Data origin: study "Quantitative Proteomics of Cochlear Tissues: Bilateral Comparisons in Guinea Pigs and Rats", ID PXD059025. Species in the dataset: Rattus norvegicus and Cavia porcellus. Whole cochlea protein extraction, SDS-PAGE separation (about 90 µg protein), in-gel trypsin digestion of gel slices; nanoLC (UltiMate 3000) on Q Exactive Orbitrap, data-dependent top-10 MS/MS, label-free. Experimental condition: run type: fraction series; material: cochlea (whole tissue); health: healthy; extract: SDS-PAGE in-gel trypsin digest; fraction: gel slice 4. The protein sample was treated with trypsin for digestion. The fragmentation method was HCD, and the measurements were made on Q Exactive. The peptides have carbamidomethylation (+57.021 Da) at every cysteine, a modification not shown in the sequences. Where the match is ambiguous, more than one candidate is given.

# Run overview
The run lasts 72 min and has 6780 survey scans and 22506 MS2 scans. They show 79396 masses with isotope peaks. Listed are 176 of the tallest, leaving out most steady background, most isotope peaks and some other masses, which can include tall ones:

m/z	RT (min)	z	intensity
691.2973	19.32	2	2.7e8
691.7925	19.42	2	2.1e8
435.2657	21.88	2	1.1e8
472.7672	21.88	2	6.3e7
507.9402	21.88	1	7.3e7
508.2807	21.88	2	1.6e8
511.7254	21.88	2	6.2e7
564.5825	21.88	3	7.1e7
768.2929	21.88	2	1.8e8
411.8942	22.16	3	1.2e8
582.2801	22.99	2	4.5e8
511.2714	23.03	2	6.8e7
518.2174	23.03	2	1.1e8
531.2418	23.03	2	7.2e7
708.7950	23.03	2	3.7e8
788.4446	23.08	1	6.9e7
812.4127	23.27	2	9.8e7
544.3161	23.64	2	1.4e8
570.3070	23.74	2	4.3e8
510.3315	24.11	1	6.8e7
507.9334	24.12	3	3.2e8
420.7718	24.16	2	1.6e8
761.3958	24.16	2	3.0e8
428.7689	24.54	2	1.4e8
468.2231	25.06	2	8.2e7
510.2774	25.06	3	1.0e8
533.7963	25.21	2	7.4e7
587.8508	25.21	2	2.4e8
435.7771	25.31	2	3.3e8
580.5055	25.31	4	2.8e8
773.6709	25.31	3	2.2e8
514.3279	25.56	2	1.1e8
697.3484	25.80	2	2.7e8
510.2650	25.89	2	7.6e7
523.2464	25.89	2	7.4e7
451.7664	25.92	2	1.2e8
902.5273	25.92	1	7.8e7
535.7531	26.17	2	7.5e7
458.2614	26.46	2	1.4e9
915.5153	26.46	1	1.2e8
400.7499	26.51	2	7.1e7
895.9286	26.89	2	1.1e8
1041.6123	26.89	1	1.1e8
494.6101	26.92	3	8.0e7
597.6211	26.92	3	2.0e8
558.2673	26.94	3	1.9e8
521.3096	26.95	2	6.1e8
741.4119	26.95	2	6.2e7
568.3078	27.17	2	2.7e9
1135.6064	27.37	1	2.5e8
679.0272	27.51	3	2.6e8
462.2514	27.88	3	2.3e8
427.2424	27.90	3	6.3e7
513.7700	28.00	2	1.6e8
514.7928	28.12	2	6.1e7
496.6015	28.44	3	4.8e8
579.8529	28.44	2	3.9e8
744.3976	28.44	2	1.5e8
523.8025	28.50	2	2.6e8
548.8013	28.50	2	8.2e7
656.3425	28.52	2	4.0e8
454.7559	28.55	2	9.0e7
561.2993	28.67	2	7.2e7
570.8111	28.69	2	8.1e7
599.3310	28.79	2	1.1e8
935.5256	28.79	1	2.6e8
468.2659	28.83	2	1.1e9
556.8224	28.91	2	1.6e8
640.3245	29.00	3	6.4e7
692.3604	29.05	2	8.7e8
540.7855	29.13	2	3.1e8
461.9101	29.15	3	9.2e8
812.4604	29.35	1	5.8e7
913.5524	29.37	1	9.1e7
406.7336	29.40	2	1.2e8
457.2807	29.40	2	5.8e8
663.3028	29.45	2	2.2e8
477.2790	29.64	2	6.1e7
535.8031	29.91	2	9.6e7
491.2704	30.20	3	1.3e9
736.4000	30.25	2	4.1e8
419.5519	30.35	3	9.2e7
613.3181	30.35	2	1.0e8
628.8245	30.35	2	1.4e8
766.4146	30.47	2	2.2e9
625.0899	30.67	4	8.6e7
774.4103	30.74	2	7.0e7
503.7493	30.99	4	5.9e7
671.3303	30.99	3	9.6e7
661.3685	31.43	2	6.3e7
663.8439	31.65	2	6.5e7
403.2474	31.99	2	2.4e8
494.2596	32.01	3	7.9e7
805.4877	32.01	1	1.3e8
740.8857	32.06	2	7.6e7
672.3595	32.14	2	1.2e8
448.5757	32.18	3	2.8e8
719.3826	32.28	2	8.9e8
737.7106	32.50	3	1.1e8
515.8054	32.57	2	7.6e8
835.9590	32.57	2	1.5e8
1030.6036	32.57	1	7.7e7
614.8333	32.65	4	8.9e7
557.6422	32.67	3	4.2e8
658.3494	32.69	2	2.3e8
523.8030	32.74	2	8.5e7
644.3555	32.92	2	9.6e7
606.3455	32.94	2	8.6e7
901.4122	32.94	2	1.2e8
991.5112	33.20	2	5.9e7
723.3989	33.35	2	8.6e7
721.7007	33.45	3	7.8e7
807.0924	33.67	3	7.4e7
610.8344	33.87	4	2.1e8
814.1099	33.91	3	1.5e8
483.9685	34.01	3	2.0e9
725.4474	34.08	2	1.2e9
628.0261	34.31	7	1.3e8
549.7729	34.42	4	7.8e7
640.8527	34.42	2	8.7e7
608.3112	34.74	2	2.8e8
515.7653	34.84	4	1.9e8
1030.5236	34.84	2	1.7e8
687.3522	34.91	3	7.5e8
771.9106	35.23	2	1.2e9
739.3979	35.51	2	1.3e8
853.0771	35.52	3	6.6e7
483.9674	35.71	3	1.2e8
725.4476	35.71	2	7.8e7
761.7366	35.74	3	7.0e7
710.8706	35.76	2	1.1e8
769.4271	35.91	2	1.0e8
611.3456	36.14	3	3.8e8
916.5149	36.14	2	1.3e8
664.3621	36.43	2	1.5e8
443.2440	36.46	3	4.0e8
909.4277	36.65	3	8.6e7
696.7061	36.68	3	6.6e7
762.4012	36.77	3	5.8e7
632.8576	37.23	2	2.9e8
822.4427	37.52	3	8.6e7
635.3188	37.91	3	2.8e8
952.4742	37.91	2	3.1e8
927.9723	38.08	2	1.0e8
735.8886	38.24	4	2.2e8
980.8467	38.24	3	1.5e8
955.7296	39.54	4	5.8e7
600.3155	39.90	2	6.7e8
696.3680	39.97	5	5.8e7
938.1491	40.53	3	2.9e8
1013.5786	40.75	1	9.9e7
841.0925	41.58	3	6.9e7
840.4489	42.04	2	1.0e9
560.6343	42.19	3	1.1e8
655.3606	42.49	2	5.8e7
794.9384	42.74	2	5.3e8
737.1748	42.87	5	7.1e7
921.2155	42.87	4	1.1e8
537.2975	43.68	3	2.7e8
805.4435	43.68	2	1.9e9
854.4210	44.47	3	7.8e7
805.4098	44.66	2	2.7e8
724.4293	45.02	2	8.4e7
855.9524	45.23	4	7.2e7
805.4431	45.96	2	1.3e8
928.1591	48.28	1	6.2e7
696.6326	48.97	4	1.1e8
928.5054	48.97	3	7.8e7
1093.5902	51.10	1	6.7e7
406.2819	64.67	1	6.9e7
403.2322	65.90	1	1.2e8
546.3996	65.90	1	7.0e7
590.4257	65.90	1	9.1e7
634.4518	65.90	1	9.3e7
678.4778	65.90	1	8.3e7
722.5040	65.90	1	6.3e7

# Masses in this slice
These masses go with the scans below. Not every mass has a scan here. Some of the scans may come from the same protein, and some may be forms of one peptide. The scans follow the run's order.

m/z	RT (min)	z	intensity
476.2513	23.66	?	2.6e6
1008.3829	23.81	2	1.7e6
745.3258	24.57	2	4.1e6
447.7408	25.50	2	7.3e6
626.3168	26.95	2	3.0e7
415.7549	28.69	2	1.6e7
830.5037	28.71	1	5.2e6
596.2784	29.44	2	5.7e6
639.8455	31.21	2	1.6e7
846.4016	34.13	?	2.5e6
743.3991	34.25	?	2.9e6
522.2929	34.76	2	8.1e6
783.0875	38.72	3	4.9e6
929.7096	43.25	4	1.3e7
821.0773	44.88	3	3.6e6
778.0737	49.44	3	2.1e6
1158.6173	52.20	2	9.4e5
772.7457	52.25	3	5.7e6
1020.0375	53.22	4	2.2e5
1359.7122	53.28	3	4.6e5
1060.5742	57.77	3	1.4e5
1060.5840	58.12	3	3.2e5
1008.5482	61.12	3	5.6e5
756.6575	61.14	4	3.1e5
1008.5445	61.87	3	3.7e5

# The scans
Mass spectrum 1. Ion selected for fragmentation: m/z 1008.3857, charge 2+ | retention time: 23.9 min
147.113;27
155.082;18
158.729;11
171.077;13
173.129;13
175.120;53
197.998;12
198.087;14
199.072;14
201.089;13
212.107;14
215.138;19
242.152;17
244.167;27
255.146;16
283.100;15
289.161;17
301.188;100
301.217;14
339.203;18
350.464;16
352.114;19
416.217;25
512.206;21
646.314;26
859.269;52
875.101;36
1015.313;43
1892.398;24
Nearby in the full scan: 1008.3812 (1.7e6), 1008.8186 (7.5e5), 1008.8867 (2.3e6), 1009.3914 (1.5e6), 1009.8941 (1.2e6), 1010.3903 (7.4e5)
Best candidate: unknown

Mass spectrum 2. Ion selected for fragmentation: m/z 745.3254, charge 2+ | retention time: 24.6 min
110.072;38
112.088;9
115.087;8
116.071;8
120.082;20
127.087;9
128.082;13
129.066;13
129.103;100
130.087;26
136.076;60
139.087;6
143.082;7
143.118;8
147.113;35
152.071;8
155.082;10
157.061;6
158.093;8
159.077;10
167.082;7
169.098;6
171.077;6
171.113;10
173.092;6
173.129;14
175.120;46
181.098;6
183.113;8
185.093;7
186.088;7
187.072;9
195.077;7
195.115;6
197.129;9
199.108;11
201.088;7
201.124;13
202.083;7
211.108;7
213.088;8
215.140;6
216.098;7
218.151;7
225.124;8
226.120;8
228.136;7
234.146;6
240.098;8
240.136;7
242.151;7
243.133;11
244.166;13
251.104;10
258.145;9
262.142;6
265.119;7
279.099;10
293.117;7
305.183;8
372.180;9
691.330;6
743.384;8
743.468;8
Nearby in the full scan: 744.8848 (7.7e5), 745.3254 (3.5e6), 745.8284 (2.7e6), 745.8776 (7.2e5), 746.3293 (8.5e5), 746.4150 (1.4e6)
Best candidate: YDYEEVDAEAASK - 0.90
Source protein: Phosphoglucomutase 1 (PGM1, H0VZZ5)
Marked peaks:
* 129.103 = y1-H2O
* 130.087 = y1-NH3
* 136.076 = Imm-Y
* 147.113 = y1
* 234.146 = y2
* 251.104 = a2
* 279.099 = b2
* 305.183 = y3
* 691.330 = y7

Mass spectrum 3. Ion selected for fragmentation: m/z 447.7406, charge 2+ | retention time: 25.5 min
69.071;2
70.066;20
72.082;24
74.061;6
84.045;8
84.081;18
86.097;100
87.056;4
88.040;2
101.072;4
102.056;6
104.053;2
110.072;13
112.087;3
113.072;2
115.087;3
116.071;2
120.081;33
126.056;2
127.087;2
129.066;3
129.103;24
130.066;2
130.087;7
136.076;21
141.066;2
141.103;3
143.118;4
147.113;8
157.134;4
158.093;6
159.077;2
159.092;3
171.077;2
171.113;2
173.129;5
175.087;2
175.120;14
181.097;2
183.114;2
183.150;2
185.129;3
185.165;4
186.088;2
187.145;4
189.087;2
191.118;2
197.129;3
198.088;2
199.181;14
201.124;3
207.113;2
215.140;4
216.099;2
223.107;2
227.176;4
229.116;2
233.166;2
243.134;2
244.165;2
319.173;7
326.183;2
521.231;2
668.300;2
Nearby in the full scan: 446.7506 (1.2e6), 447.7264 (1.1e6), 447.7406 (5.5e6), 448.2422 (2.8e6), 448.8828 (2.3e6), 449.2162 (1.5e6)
Best candidate: LLFSDGSR - 0.90
Source protein: Phosphoglucomutase 1 (PGM1, H0VZZ5)
Marked peaks:
* 86.097 = Imm-L/I
* 88.040 = Imm-D
* 112.087 = Imm-R-NH3
* 120.081 = Imm-F
* 158.093 = y1-NH3
* 175.120 = y1
* 199.181 = a2
* 227.176 = b2
* 319.173 = y3
* 521.231 = y5
* 668.300 = y6

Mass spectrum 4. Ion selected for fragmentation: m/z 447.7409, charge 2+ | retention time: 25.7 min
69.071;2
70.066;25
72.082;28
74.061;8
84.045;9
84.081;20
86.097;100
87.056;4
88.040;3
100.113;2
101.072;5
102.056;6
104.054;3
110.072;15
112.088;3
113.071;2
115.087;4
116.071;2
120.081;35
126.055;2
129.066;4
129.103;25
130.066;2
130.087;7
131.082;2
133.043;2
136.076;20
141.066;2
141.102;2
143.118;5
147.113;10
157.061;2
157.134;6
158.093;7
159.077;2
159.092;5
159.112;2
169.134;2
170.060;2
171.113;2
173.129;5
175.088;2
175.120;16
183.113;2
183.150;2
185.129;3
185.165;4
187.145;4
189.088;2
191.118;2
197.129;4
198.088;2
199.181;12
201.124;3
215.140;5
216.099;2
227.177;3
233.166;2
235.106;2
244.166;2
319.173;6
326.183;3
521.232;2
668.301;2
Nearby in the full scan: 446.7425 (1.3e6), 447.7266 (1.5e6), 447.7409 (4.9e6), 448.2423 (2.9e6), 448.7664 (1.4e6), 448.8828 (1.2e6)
The same precursor as scan 3 and at about the same time. Recurring here: scan 3's b2, y1, y3, y5 and y6.
Best candidate: LLFSDGSR - 0.90
Source protein: Phosphoglucomutase 1 (PGM1, H0VZZ5)
Marked peaks:
* 86.097 = Imm-L/I
* 88.040 = Imm-D
* 112.088 = Imm-R-NH3
* 120.081 = Imm-F
* 158.093 = y1-NH3
* 175.120 = y1
* 199.181 = a2
* 227.177 = b2
* 319.173 = y3
* 521.232 = y5
* 668.301 = y6

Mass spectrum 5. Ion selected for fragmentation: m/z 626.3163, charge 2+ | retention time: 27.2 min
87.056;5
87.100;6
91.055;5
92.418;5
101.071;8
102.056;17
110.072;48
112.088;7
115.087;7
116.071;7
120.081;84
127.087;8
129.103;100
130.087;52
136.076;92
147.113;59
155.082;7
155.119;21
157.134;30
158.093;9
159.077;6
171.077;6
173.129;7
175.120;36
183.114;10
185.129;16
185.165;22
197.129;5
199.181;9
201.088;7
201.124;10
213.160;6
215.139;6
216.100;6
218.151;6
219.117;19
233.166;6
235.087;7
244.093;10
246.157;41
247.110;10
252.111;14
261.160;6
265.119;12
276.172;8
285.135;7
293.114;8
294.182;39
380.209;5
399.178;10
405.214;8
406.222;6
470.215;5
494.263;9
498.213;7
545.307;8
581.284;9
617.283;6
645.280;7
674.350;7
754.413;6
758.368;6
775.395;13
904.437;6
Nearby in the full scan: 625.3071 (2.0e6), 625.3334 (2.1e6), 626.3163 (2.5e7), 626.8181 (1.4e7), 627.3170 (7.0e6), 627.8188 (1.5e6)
Best candidate: M(ox)VNHFIAEFK - 0.65 or none of these - 0.35
Source protein: Heat shock cognate 71 kDa protein (Hspa8, P63018, Rattus norvegicus), if the peptide is right
Marked peaks:
* 87.056 = Imm-N
* 102.056 = Imm-E
* 110.072 = Imm-H
* 120.081 = Imm-F
* 129.103 = y1-H2O
* 130.087 = y1-NH3
* 147.113 = y1
* 183.114 = b2-CH4SO
* 219.117 = a2
* 247.110 = b2
* 276.172 = y2-H2O
* 294.182 = y2
* 399.178 = internal-NHF
* 405.214 = y3-H2O
* 494.263 = y4
* 498.213 = b4
* 581.284 = b5-CH4SO
* 645.280 = b5
* 754.413 = y6
* 758.368 = b6

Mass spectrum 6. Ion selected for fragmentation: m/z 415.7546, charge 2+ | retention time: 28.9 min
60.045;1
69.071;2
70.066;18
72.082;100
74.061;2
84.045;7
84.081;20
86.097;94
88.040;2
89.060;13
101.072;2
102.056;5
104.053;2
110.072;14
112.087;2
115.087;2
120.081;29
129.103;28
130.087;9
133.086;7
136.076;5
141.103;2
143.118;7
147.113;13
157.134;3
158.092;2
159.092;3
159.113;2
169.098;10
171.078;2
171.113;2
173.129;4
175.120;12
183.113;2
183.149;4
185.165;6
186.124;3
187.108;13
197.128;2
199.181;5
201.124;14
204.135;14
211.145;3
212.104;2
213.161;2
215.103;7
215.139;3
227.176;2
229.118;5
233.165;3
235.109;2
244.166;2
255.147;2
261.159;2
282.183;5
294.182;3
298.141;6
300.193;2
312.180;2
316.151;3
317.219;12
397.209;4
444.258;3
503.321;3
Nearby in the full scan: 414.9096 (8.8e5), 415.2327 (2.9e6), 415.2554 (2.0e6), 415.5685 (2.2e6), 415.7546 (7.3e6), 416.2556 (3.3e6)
Best candidate: VDLSVLGK - 0.99
Source protein: Phosphoglucomutase 1 (PGM1, H0VZZ5)
Marked peaks:
* 60.045 = Imm-S
* 72.082 = Imm-V
* 84.081 = Imm-K-NH3
* 86.097 = Imm-L/I
* 88.040 = Imm-D
* 129.103 = y1-H2O
* 130.087 = y1-NH3
* 143.118 = internal-LG-CO
* 147.113 = y1
* 171.113 = internal-LG
* 173.129 = internal-LS-CO
* 183.113 = internal-LS-H2O
* 185.165 = internal-VL-CO
* 186.124 = y2-H2O
* 187.108 = a2
* 201.124 = internal-LS
* 204.135 = y2
* 213.161 = internal-VL
* 215.103 = b2
* 229.118 = internal-DL
* 298.141 = internal-DLS-H2O
* 300.193 = a3
* 316.151 = internal-DLS
* 317.219 = y3
* 397.209 = b4-H2O
* 503.321 = y5

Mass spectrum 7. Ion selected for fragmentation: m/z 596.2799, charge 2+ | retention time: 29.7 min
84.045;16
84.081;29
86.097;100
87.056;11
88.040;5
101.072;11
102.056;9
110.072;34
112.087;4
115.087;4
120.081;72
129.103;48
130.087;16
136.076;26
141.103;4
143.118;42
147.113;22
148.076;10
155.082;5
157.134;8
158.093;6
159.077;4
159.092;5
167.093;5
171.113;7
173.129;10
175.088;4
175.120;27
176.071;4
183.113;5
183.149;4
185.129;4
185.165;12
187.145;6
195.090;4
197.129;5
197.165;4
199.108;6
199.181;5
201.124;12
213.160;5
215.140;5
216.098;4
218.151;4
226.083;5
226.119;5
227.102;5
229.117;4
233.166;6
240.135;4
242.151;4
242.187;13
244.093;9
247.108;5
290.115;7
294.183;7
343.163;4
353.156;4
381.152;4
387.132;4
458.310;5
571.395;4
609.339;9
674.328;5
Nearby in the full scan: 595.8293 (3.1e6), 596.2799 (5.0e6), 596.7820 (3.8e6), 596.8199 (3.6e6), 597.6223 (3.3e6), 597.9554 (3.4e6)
Best candidate: none found

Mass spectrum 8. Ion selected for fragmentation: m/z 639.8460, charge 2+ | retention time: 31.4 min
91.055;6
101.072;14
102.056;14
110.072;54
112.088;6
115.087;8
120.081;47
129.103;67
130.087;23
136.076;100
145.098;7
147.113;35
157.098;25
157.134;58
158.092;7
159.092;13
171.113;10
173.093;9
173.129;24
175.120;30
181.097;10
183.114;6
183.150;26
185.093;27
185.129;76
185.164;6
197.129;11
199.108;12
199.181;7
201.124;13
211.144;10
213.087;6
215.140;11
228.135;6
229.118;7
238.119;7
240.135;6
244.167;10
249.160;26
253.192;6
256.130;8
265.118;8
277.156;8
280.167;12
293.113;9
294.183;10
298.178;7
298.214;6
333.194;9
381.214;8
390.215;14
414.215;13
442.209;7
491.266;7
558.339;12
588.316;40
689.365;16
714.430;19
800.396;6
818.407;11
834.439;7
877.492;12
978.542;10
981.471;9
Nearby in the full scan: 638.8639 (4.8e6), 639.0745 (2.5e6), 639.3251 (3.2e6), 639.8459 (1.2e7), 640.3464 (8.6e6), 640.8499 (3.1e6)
Best candidate: IALYETPTGWK - 0.99
Source protein: Phosphoglucomutase 1 (PGM1, H0VZZ5)
Marked peaks:
* 102.056 = Imm-E
* 129.103 = y1-H2O
* 130.087 = y1-NH3
* 136.076 = Imm-Y
* 147.113 = y1
* 157.134 = a2
* 159.092 = Imm-W
* 185.129 = b2
* 238.119 = internal-PTG-H2O
* 256.130 = internal-PTG
* 298.214 = b3
* 333.194 = y2
* 390.215 = y3
* 442.209 = internal-PTGW
* 491.266 = y4
* 588.316 = y5
* 689.365 = y6
* 800.396 = y7-H2O
* 818.407 = y7
* 981.471 = y8

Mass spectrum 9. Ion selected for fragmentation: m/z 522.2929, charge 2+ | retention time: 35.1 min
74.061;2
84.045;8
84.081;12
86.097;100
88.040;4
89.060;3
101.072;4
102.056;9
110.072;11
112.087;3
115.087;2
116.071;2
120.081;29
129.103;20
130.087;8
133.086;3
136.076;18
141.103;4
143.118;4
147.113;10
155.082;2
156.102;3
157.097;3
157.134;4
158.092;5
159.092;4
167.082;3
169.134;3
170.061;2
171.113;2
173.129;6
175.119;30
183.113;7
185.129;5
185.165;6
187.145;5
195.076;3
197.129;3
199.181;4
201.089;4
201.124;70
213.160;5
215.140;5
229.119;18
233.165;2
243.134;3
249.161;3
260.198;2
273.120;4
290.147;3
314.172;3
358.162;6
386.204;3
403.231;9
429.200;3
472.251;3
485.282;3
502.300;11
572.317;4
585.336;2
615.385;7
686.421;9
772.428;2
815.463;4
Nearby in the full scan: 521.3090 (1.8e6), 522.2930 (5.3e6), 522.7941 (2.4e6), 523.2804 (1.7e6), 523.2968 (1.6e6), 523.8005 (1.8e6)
Best candidate: DLEALVLDR - 0.99
Source protein: Phosphoglucomutase 1 (PGM1, H0VZZ5)
Marked peaks:
* 84.045 = Imm-E-H2O
* 86.097 = Imm-L/I
* 88.040 = a1
* 102.056 = Imm-E
* 112.087 = Imm-R-NH3
* 157.134 = internal-AL-CO
* 158.092 = y1-NH3
* 175.119 = y1
* 185.129 = internal-AL
* 185.165 = internal-LV-CO
* 201.089 = internal-EA
* 201.124 = a2
* 213.160 = internal-LV
* 215.140 = internal-LE-CO
* 229.119 = b2
* 243.134 = internal-LE
* 273.120 = y2-NH3
* 290.147 = y2
* 314.172 = internal-LEA
* 358.162 = b3
* 386.204 = y3-NH3
* 403.231 = y3
* 429.200 = b4
* 502.300 = y4
* 615.385 = y5
* 686.421 = y6
* 815.463 = y7

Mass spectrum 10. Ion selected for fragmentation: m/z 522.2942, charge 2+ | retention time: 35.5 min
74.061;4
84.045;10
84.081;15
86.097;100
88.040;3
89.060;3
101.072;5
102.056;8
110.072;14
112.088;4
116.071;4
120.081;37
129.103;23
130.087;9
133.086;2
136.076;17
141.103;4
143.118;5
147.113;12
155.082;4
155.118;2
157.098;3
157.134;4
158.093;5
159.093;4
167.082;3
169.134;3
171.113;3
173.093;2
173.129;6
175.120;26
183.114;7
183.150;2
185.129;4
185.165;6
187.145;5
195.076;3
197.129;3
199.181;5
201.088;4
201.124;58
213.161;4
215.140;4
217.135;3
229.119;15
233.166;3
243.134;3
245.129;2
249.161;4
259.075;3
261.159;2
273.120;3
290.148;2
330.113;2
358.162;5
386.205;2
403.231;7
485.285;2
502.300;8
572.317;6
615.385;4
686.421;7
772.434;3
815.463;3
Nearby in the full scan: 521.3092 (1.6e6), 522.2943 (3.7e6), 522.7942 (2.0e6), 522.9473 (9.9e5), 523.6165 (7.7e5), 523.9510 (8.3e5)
The same precursor as scan 9 and at about the same time. Recurring here: scan 9's b3, y1, y2, y3, y4, y5, y6 and y7.
Best candidate: DLEALVLDR - 0.99
Source protein: Phosphoglucomutase 1 (PGM1, H0VZZ5)
Marked peaks:
* 84.045 = Imm-E-H2O
* 86.097 = Imm-L/I
* 88.040 = a1
* 102.056 = Imm-E
* 112.088 = Imm-R-NH3
* 157.134 = internal-AL-CO
* 158.093 = y1-NH3
* 173.093 = internal-EA-CO
* 175.120 = y1
* 185.129 = internal-AL
* 185.165 = internal-LV-CO
* 201.088 = internal-EA
* 201.124 = a2
* 213.161 = internal-LV
* 215.140 = internal-LE-CO
* 229.119 = b2
* 243.134 = internal-LE
* 273.120 = y2-NH3
* 290.148 = y2
* 358.162 = b3
* 386.205 = y3-NH3
* 403.231 = y3
* 502.300 = y4
* 615.385 = y5
* 686.421 = y6
* 815.463 = y7

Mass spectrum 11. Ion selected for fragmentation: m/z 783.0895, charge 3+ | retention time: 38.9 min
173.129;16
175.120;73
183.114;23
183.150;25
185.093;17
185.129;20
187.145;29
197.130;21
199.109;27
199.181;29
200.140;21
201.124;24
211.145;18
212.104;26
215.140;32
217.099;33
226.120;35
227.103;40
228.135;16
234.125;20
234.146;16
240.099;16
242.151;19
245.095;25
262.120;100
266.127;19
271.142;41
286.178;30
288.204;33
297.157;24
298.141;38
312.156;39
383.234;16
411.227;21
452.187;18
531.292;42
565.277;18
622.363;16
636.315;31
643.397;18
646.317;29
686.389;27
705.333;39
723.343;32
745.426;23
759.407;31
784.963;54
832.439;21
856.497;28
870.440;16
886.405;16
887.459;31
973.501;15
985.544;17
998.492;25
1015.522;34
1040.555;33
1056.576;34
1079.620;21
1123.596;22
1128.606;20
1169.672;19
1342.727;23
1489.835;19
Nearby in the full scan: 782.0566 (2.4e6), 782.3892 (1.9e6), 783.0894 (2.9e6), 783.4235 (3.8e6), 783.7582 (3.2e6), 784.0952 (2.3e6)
Best candidate: FNISNGGPAPEAITDKIFQISK - 0.60 or none of these - 0.40
Source protein: Phosphoglucomutase 1 (PGM1, H0VZZ5), if the peptide is right
Marked peaks:
* 234.125 = a2
* 234.146 = y2
* 245.095 = b2-NH3
* 262.120 = b2
* 622.363 = y5
* 745.426 = y13 2+
* 1079.620 = y9
* 1489.835 = y13

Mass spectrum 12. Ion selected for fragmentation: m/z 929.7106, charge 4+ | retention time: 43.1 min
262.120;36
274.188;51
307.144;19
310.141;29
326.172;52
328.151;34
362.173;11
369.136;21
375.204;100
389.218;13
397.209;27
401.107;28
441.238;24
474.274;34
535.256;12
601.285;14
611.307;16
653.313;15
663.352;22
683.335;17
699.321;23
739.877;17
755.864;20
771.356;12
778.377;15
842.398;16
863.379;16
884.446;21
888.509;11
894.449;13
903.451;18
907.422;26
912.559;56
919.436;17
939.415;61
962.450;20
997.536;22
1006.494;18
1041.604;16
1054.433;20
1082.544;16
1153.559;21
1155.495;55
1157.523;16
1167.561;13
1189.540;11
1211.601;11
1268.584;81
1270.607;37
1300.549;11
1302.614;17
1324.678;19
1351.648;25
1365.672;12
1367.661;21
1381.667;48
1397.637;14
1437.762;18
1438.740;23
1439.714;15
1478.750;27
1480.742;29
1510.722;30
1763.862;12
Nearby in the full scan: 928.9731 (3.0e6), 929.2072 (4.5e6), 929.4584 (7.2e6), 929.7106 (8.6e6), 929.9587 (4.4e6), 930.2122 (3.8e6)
Best candidate: not identified

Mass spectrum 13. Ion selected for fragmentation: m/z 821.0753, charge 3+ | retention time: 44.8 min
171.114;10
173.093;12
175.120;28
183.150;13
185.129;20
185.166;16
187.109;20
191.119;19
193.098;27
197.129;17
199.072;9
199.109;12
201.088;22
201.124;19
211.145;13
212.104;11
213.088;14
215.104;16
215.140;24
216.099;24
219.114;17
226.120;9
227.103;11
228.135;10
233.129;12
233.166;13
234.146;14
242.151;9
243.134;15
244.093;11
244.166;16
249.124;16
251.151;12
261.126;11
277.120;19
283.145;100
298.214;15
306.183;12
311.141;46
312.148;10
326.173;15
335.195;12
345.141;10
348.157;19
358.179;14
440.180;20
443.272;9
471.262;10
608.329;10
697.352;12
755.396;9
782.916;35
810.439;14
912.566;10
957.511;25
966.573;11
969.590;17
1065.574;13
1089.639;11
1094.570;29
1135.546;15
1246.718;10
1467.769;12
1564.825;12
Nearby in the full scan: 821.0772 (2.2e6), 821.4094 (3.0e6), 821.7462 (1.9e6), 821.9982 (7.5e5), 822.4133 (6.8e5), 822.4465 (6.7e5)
Best candidate: YFEITNEPPYIHFLNTFTSK - 0.99
Source protein: Coronin (CORO1B, H0VH34)
Marked peaks:
* 234.146 = y2
* 283.145 = a2
* 311.141 = b2
* 335.195 = y3
* 345.141 = internal-TNE
* 358.179 = internal-PPY
* 440.180 = b3
* 471.262 = internal-PPYI
* 697.352 = y6
* 755.396 = internal-PPYIHF
* 782.916 = y13 2+
* 810.439 = y7
* 957.511 = y8
* 1094.570 = y9
* 1467.769 = y12
* 1564.825 = y13

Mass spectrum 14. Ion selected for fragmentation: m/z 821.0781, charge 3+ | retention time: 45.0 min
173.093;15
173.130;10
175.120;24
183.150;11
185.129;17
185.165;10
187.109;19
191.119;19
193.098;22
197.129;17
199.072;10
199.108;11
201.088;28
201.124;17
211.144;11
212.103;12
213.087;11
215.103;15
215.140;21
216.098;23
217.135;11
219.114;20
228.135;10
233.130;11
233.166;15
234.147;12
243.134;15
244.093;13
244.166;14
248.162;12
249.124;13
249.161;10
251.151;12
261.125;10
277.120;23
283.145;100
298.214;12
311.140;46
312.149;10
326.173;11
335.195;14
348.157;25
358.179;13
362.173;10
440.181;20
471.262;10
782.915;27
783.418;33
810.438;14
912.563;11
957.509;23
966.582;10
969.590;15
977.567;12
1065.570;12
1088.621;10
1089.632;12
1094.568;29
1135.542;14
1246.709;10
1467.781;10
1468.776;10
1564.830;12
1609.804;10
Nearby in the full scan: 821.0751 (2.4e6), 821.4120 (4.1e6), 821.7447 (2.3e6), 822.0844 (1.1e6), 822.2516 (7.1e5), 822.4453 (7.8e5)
Same precursor as scan 13 and at about the same time. Recurring here: scan 13's y2, y3, y7, y8, y9, y12, y13 and y13 2+.
Best candidate: YFEITNEPPYIHFLNTFTSK - 0.90
Source protein: Coronin (CORO1B, H0VH34)
Marked peaks:
* 234.147 = y2
* 283.145 = a2
* 311.140 = b2
* 335.195 = y3
* 358.179 = internal-PPY
* 440.181 = b3
* 471.262 = internal-PPYI
* 782.915 = y13 2+
* 783.418 = y13 2+ iso1
* 810.438 = y7
* 957.509 = y8
* 1094.568 = y9
* 1467.781 = y12
* 1468.776 = y12 iso1
* 1564.830 = y13

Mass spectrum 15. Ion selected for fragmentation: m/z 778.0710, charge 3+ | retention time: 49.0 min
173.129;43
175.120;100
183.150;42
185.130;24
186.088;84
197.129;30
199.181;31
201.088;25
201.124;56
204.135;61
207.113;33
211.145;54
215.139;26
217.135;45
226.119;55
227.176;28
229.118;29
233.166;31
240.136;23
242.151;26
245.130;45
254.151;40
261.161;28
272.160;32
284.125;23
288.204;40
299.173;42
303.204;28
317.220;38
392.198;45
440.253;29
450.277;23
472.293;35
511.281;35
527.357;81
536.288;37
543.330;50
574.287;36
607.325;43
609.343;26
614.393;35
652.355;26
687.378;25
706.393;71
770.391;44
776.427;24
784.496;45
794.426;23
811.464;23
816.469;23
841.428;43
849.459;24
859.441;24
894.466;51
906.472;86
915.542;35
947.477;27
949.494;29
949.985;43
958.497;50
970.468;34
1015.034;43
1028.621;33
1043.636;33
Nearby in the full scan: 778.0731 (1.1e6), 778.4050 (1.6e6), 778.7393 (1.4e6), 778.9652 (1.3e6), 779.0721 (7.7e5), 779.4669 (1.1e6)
Best candidate: FKPFTVEIVDSVEAYATM(ox)LR - 0.90
Source protein: Phosphoglucomutase 1 (PGM1, H0VZZ5)
Marked peaks:
* 175.120 = y1
* 288.204 = y2
* 472.293 = y4-CH4SO
* 536.288 = y4
* 543.330 = y5-CH4SO
* 607.325 = y5
* 706.393 = y6-CH4SO
* 770.391 = y6
* 841.428 = y7
* 849.459 = b7
* 906.472 = y8-CH4SO
* 949.494 = b17 2+
* 970.468 = y8
Probably co-isolated: SALASVIMGLSPILGK (2+, m/z 778.96): y2 204.135, b3 272.160, y3 317.220, y5 527.357, y6 614.393, y8 784.496, y9 915.542, y10 1028.621

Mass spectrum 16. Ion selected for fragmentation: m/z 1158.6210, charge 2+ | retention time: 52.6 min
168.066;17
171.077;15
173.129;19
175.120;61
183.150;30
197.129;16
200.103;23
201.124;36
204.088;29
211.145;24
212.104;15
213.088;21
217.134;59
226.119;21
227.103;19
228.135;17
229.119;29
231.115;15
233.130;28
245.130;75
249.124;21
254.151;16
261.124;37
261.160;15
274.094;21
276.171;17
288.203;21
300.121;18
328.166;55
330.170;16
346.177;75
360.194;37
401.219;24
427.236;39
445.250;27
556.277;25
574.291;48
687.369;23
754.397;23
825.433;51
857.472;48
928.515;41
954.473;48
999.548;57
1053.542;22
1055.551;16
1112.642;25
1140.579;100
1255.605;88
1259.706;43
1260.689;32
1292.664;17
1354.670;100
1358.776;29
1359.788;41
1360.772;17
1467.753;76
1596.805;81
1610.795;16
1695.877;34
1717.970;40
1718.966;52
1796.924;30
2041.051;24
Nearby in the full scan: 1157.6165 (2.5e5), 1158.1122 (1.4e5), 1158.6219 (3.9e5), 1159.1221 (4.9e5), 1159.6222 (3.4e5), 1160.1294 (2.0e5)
Best candidate: FKPFTVEIVDSVEAYATMLR - 0.90
Source protein: Phosphoglucomutase 1 (PGM1, H0VZZ5)
Marked peaks:
* 175.120 = y1
* 276.171 = b2
* 288.203 = y2
* 328.166 = internal-PFT-H2O
* 330.170 = internal-TVE
* 346.177 = internal-PFT
* 445.250 = internal-PFTV
* 574.291 = internal-PFTVE
* 754.397 = y6
* 825.433 = y7
* 954.473 = y8
* 1053.542 = y9
* 1140.579 = y10
* 1255.605 = y11
* 1354.670 = y12
* 1467.753 = y13
* 1596.805 = y14
* 1695.877 = y15
* 1796.924 = b16
* 2041.051 = y18

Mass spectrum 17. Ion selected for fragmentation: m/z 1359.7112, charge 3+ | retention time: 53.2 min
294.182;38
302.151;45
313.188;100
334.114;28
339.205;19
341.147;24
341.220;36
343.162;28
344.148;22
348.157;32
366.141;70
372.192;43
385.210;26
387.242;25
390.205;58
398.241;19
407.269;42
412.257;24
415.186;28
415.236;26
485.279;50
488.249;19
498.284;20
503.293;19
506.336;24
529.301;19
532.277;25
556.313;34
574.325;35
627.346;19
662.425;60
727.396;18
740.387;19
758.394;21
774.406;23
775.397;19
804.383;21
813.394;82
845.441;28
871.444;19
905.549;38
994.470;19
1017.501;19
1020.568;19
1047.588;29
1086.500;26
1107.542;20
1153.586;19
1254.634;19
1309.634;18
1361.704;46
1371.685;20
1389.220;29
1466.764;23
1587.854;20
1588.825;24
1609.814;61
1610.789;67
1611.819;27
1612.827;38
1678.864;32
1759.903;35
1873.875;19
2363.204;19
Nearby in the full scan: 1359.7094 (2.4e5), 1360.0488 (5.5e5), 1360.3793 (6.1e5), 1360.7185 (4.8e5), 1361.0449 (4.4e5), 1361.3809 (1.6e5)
Best candidate: EFLLAAEAIDDIPFGITSNSNVFSTYQLDKDGVVLFK - 0.90
Source protein: Protein disulfide-isomerase (P4HB, H0VL04)
Marked peaks:
* 294.182 = y2
* 302.151 = internal-PFG
* 343.162 = internal-AAEA
* 344.148 = internal-IDD
* 372.192 = b3-H2O
* 385.210 = internal-LAAE
* 390.205 = b3
* 407.269 = y3
* 415.186 = internal-AIDD
* 415.236 = internal-IPFG
* 485.279 = b4-H2O
* 503.293 = b4
* 506.336 = y4
* 556.313 = b5-H2O
* 574.325 = b5
* 627.346 = b6-H2O
* 662.425 = y6
* 774.406 = b7
* 845.441 = b8
* 905.549 = y8
* 1020.568 = y9

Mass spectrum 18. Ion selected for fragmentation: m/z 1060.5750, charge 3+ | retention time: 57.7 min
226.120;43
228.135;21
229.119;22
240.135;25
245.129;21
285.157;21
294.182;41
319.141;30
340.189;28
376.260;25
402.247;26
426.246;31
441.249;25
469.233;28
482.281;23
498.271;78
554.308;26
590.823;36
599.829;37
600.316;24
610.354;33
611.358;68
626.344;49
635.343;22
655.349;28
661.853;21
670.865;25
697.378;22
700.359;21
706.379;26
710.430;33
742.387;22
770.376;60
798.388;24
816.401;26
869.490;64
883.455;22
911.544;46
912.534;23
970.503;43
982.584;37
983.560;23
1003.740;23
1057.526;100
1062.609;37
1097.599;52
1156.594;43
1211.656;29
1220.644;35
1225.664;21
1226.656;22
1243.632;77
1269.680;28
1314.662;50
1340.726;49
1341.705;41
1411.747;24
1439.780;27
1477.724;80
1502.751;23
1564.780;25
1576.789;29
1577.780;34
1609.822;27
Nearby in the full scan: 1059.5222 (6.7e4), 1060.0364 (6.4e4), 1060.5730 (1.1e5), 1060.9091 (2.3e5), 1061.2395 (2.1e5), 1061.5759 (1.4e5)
Best candidate: RTGPAATTLLDTAAAESLVESSEVVVIGFFK - 0.99
Source protein: Protein disulfide-isomerase (P4HB, H0VL04)
Marked peaks:
* 226.120 = internal-GPA
* 229.119 = internal-LD
* 240.135 = internal-PAA
* 294.182 = y2
* 426.246 = b9-H2O 2+
* 441.249 = y3
* 498.271 = y4
* 554.308 = b6
* 590.823 = b12-H2O 2+
* 599.829 = b12 2+
* 611.358 = y5
* 626.344 = b13-H2O 2+
* 635.343 = b13 2+
* 655.349 = b7
* 661.853 = b14-H2O 2+
* 670.865 = b14 2+
* 697.378 = b15-H2O 2+
* 706.379 = b15 2+
* 710.430 = y6
* 869.490 = b9
* 982.584 = b10
* 1097.599 = b11
* 1211.656 = y11
* 1226.656 = b25-H2O 2+
* 1269.680 = b13
* 1340.726 = b14
* 1341.705 = b27 2+
* 1411.747 = b15
* 1439.780 = y13
* 1609.822 = b17-H2O

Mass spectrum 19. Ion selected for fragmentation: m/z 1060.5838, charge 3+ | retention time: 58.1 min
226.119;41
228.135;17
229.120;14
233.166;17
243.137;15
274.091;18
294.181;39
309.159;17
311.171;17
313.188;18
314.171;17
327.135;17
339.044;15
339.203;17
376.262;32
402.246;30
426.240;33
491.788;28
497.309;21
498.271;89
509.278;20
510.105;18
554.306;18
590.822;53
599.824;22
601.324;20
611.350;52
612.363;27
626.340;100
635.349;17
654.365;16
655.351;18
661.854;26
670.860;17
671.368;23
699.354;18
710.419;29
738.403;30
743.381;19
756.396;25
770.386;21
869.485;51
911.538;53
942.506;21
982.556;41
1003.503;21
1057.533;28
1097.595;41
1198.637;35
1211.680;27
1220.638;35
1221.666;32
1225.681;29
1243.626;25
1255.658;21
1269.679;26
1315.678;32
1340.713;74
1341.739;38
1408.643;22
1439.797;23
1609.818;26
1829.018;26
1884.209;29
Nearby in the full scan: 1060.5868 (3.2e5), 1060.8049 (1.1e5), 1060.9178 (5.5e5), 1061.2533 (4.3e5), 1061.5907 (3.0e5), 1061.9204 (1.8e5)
Same precursor as scan 18 and at about the same time. Recurring here: scan 18's b14, b14 2+, y2, y4, y5, y6, y11 and y13.
Best candidate: RTGPAATTLLDTAAAESLVESSEVVVIGFFK - 0.90
Source protein: Protein disulfide-isomerase (P4HB, H0VL04)
Marked peaks:
* 226.119 = internal-GPA
* 229.120 = internal-LD
* 294.181 = y2
* 426.240 = b9-H2O 2+
* 491.788 = b10 2+
* 498.271 = y4
* 554.306 = b6
* 590.822 = b12-H2O 2+
* 599.824 = b12 2+
* 611.350 = y5
* 626.340 = b13-H2O 2+
* 635.349 = b13 2+
* 655.351 = b7
* 661.854 = b14-H2O 2+
* 670.860 = b14 2+
* 671.368 = b14 2+ iso1
* 710.419 = y6
* 738.403 = b8-H2O
* 756.396 = b8
* 869.485 = b9
* 982.556 = b10
* 1097.595 = b11
* 1198.637 = b12
* 1211.680 = y11
* 1269.679 = b13
* 1340.713 = b14
* 1439.797 = y13
* 1609.818 = b17-H2O

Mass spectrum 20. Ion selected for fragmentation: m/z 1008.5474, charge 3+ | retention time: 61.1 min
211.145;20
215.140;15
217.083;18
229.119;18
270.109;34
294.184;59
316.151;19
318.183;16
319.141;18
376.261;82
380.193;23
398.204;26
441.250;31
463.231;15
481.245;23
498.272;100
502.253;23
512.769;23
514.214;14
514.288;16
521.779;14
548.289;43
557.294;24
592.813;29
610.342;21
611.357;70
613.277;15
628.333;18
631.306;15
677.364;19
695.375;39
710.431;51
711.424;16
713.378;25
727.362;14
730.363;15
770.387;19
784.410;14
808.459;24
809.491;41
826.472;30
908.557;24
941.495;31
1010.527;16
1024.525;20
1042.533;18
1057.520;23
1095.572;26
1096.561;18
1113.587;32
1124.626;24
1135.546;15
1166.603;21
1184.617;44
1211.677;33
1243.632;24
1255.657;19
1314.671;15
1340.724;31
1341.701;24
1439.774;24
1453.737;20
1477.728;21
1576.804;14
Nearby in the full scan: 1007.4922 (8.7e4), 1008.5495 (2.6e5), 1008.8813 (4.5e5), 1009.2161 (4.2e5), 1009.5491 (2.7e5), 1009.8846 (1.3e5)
Against scan 18, this peptide measures about 156.08 Da lighter. Recurring here: that scan's y2, y3, y4, y5, y6, y11 and y13. Shifted by that mass: scan 18's b11 to 941.495 (b10 here), b13 to 1113.587 (b12 here), b15 to 1255.657 (b14 here).
Best candidate: TGPAATTLLDTAAAESLVESSEVVVIGFFK - 0.90
Source protein: Protein disulfide-isomerase (P4HB, H0VL04)
Marked peaks:
* 215.140 = internal-TL
* 217.083 = internal-DT
* 229.119 = internal-LD
* 294.184 = y2
* 316.151 = internal-VES
* 318.183 = internal-IGF
* 380.193 = b5-H2O
* 398.204 = b5
* 441.250 = y3
* 481.245 = b6-H2O
* 498.272 = y4
* 611.357 = y5
* 695.375 = b8-H2O
* 710.431 = y6
* 713.378 = b8
* 808.459 = b9-H2O
* 809.491 = y7
* 826.472 = b9
* 908.557 = y8
* 941.495 = b10
* 1024.525 = b11-H2O
* 1042.533 = b11
* 1095.572 = b12-H2O
* 1113.587 = b12
* 1124.626 = y10
* 1166.603 = b13-H2O
* 1184.617 = b13
* 1211.677 = y11
* 1255.657 = b14
* 1340.724 = y12
* 1439.774 = y13
* 1453.737 = b16-H2O

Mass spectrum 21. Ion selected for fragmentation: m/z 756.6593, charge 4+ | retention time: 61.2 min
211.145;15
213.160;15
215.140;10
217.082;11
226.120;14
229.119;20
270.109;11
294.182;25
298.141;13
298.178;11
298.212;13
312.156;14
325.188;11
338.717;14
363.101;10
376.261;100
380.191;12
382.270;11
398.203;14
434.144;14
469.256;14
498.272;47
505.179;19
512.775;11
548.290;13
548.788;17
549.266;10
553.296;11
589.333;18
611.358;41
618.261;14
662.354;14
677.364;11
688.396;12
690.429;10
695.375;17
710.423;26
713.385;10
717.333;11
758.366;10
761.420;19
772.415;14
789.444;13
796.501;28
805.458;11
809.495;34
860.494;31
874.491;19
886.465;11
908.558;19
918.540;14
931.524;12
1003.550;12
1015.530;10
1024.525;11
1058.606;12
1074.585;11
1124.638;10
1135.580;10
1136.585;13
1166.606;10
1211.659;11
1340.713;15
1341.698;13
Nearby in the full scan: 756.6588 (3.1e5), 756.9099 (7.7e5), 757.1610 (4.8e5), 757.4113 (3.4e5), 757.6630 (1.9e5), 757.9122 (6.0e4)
Same neutral mass as scan 20, at another charge and at about the same time. Recurring here: scan 20's y4, y5, y6, y7, y8, y10, y11 and y12.
Best candidate: TGPAATTLLDTAAAESLVESSEVVVIGFFK - 0.90
Source protein: Protein disulfide-isomerase (P4HB, H0VL04)
Marked peaks:
* 226.120 = internal-GPA
* 294.182 = y2
* 298.212 = internal-VVV
* 380.191 = b5-H2O
* 398.203 = b5
* 498.272 = y4
* 611.358 = y5
* 695.375 = b8-H2O
* 710.423 = y6
* 713.385 = b8
* 809.495 = y7
* 908.558 = y8
* 1024.525 = b11-H2O
* 1124.638 = y10
* 1166.606 = b13-H2O
* 1211.659 = y11
* 1340.713 = y12

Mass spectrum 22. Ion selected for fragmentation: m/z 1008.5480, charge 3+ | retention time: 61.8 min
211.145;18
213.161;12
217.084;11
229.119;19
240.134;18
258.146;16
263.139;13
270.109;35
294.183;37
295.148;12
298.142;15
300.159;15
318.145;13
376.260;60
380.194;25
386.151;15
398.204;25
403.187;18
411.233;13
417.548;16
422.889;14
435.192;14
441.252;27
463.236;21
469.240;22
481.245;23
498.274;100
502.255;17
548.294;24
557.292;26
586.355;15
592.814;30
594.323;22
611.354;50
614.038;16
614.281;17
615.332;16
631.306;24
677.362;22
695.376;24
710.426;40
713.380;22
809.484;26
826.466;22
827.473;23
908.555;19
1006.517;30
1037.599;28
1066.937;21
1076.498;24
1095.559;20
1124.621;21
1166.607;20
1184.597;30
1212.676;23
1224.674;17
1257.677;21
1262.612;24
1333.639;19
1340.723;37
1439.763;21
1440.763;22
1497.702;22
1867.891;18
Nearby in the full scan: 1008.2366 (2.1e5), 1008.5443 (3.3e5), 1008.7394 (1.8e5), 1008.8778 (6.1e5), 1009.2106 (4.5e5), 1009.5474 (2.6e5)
The same precursor as scan 20. Recurring here: that scan's y4, y5, y6, y7, y8, y10, y12 and y13.
Best candidate: TGPAATTLLDTAAAESLVESSEVVVIGFFK - 0.90
Source protein: Protein disulfide-isomerase (P4HB, H0VL04)
Marked peaks:
* 213.161 = internal-LV
* 217.084 = internal-DT
* 229.119 = internal-LD
* 240.134 = internal-PAA
* 294.183 = y2
* 380.194 = b5-H2O
* 398.204 = b5
* 441.252 = y3
* 481.245 = b6-H2O
* 498.274 = y4
* 594.323 = y5-NH3
* 611.354 = y5
* 695.376 = b8-H2O
* 710.426 = y6
* 713.380 = b8
* 809.484 = y7
* 826.466 = b9
* 827.473 = b9 iso1
* 908.555 = y8
* 1037.599 = y9
* 1095.559 = b12-H2O
* 1124.621 = y10
* 1166.607 = b13-H2O
* 1184.597 = b13
* 1340.723 = y12
* 1439.763 = y13
* 1440.763 = y13 iso1

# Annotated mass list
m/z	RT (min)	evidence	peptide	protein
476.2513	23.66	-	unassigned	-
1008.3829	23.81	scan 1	unassigned	-
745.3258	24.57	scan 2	YDYEEVDAEAASK	PGM1
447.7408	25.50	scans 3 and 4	LLFSDGSR	PGM1
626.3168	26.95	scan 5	M(ox)VNHFIAEFK (uncertain)	Hspa8, if the peptide is right
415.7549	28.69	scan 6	VDLSVLGK	PGM1
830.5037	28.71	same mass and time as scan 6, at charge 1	VDLSVLGK	PGM1
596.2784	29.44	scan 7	unassigned	-
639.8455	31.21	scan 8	IALYETPTGWK	PGM1
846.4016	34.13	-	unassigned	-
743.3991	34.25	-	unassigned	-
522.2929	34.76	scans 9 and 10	DLEALVLDR	PGM1
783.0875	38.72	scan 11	FNISNGGPAPEAITDKIFQISK (uncertain)	PGM1, if the peptide is right
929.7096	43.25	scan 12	unassigned	-
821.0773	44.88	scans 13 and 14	YFEITNEPPYIHFLNTFTSK	CORO1B
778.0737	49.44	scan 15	FKPFTVEIVDSVEAYATM(ox)LR	PGM1
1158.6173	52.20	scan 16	FKPFTVEIVDSVEAYATMLR	PGM1
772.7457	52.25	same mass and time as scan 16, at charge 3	FKPFTVEIVDSVEAYATMLR	PGM1
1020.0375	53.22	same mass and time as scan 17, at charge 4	EFLLAAEAIDDIPFGITSNSNVFSTYQLDKDGVVLFK	P4HB
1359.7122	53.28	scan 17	EFLLAAEAIDDIPFGITSNSNVFSTYQLDKDGVVLFK	P4HB
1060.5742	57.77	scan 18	RTGPAATTLLDTAAAESLVESSEVVVIGFFK	P4HB
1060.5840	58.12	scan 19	RTGPAATTLLDTAAAESLVESSEVVVIGFFK	P4HB
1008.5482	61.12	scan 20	TGPAATTLLDTAAAESLVESSEVVVIGFFK	P4HB
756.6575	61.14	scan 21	TGPAATTLLDTAAAESLVESSEVVVIGFFK	P4HB
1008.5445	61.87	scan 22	TGPAATTLLDTAAAESLVESSEVVVIGFFK	P4HB

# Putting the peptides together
- Scans 2, 3, 4, 6, 8, 9, 10, 15 and 16: 6 peptides of Phosphoglucomutase 1 (PGM1, H0VZZ5). These scans cover residues 183-190, 199-218, 368-378, 446-458, 462-470 and 510-517 of its 580 residues. Scan 11 may belong here too.
- Scans 17, 18, 19, 20, 21 and 22: 3 peptides of Protein disulfide-isomerase (P4HB, H0VL04). These scans cover residues 134-164 and 173-209 of its 509 residues.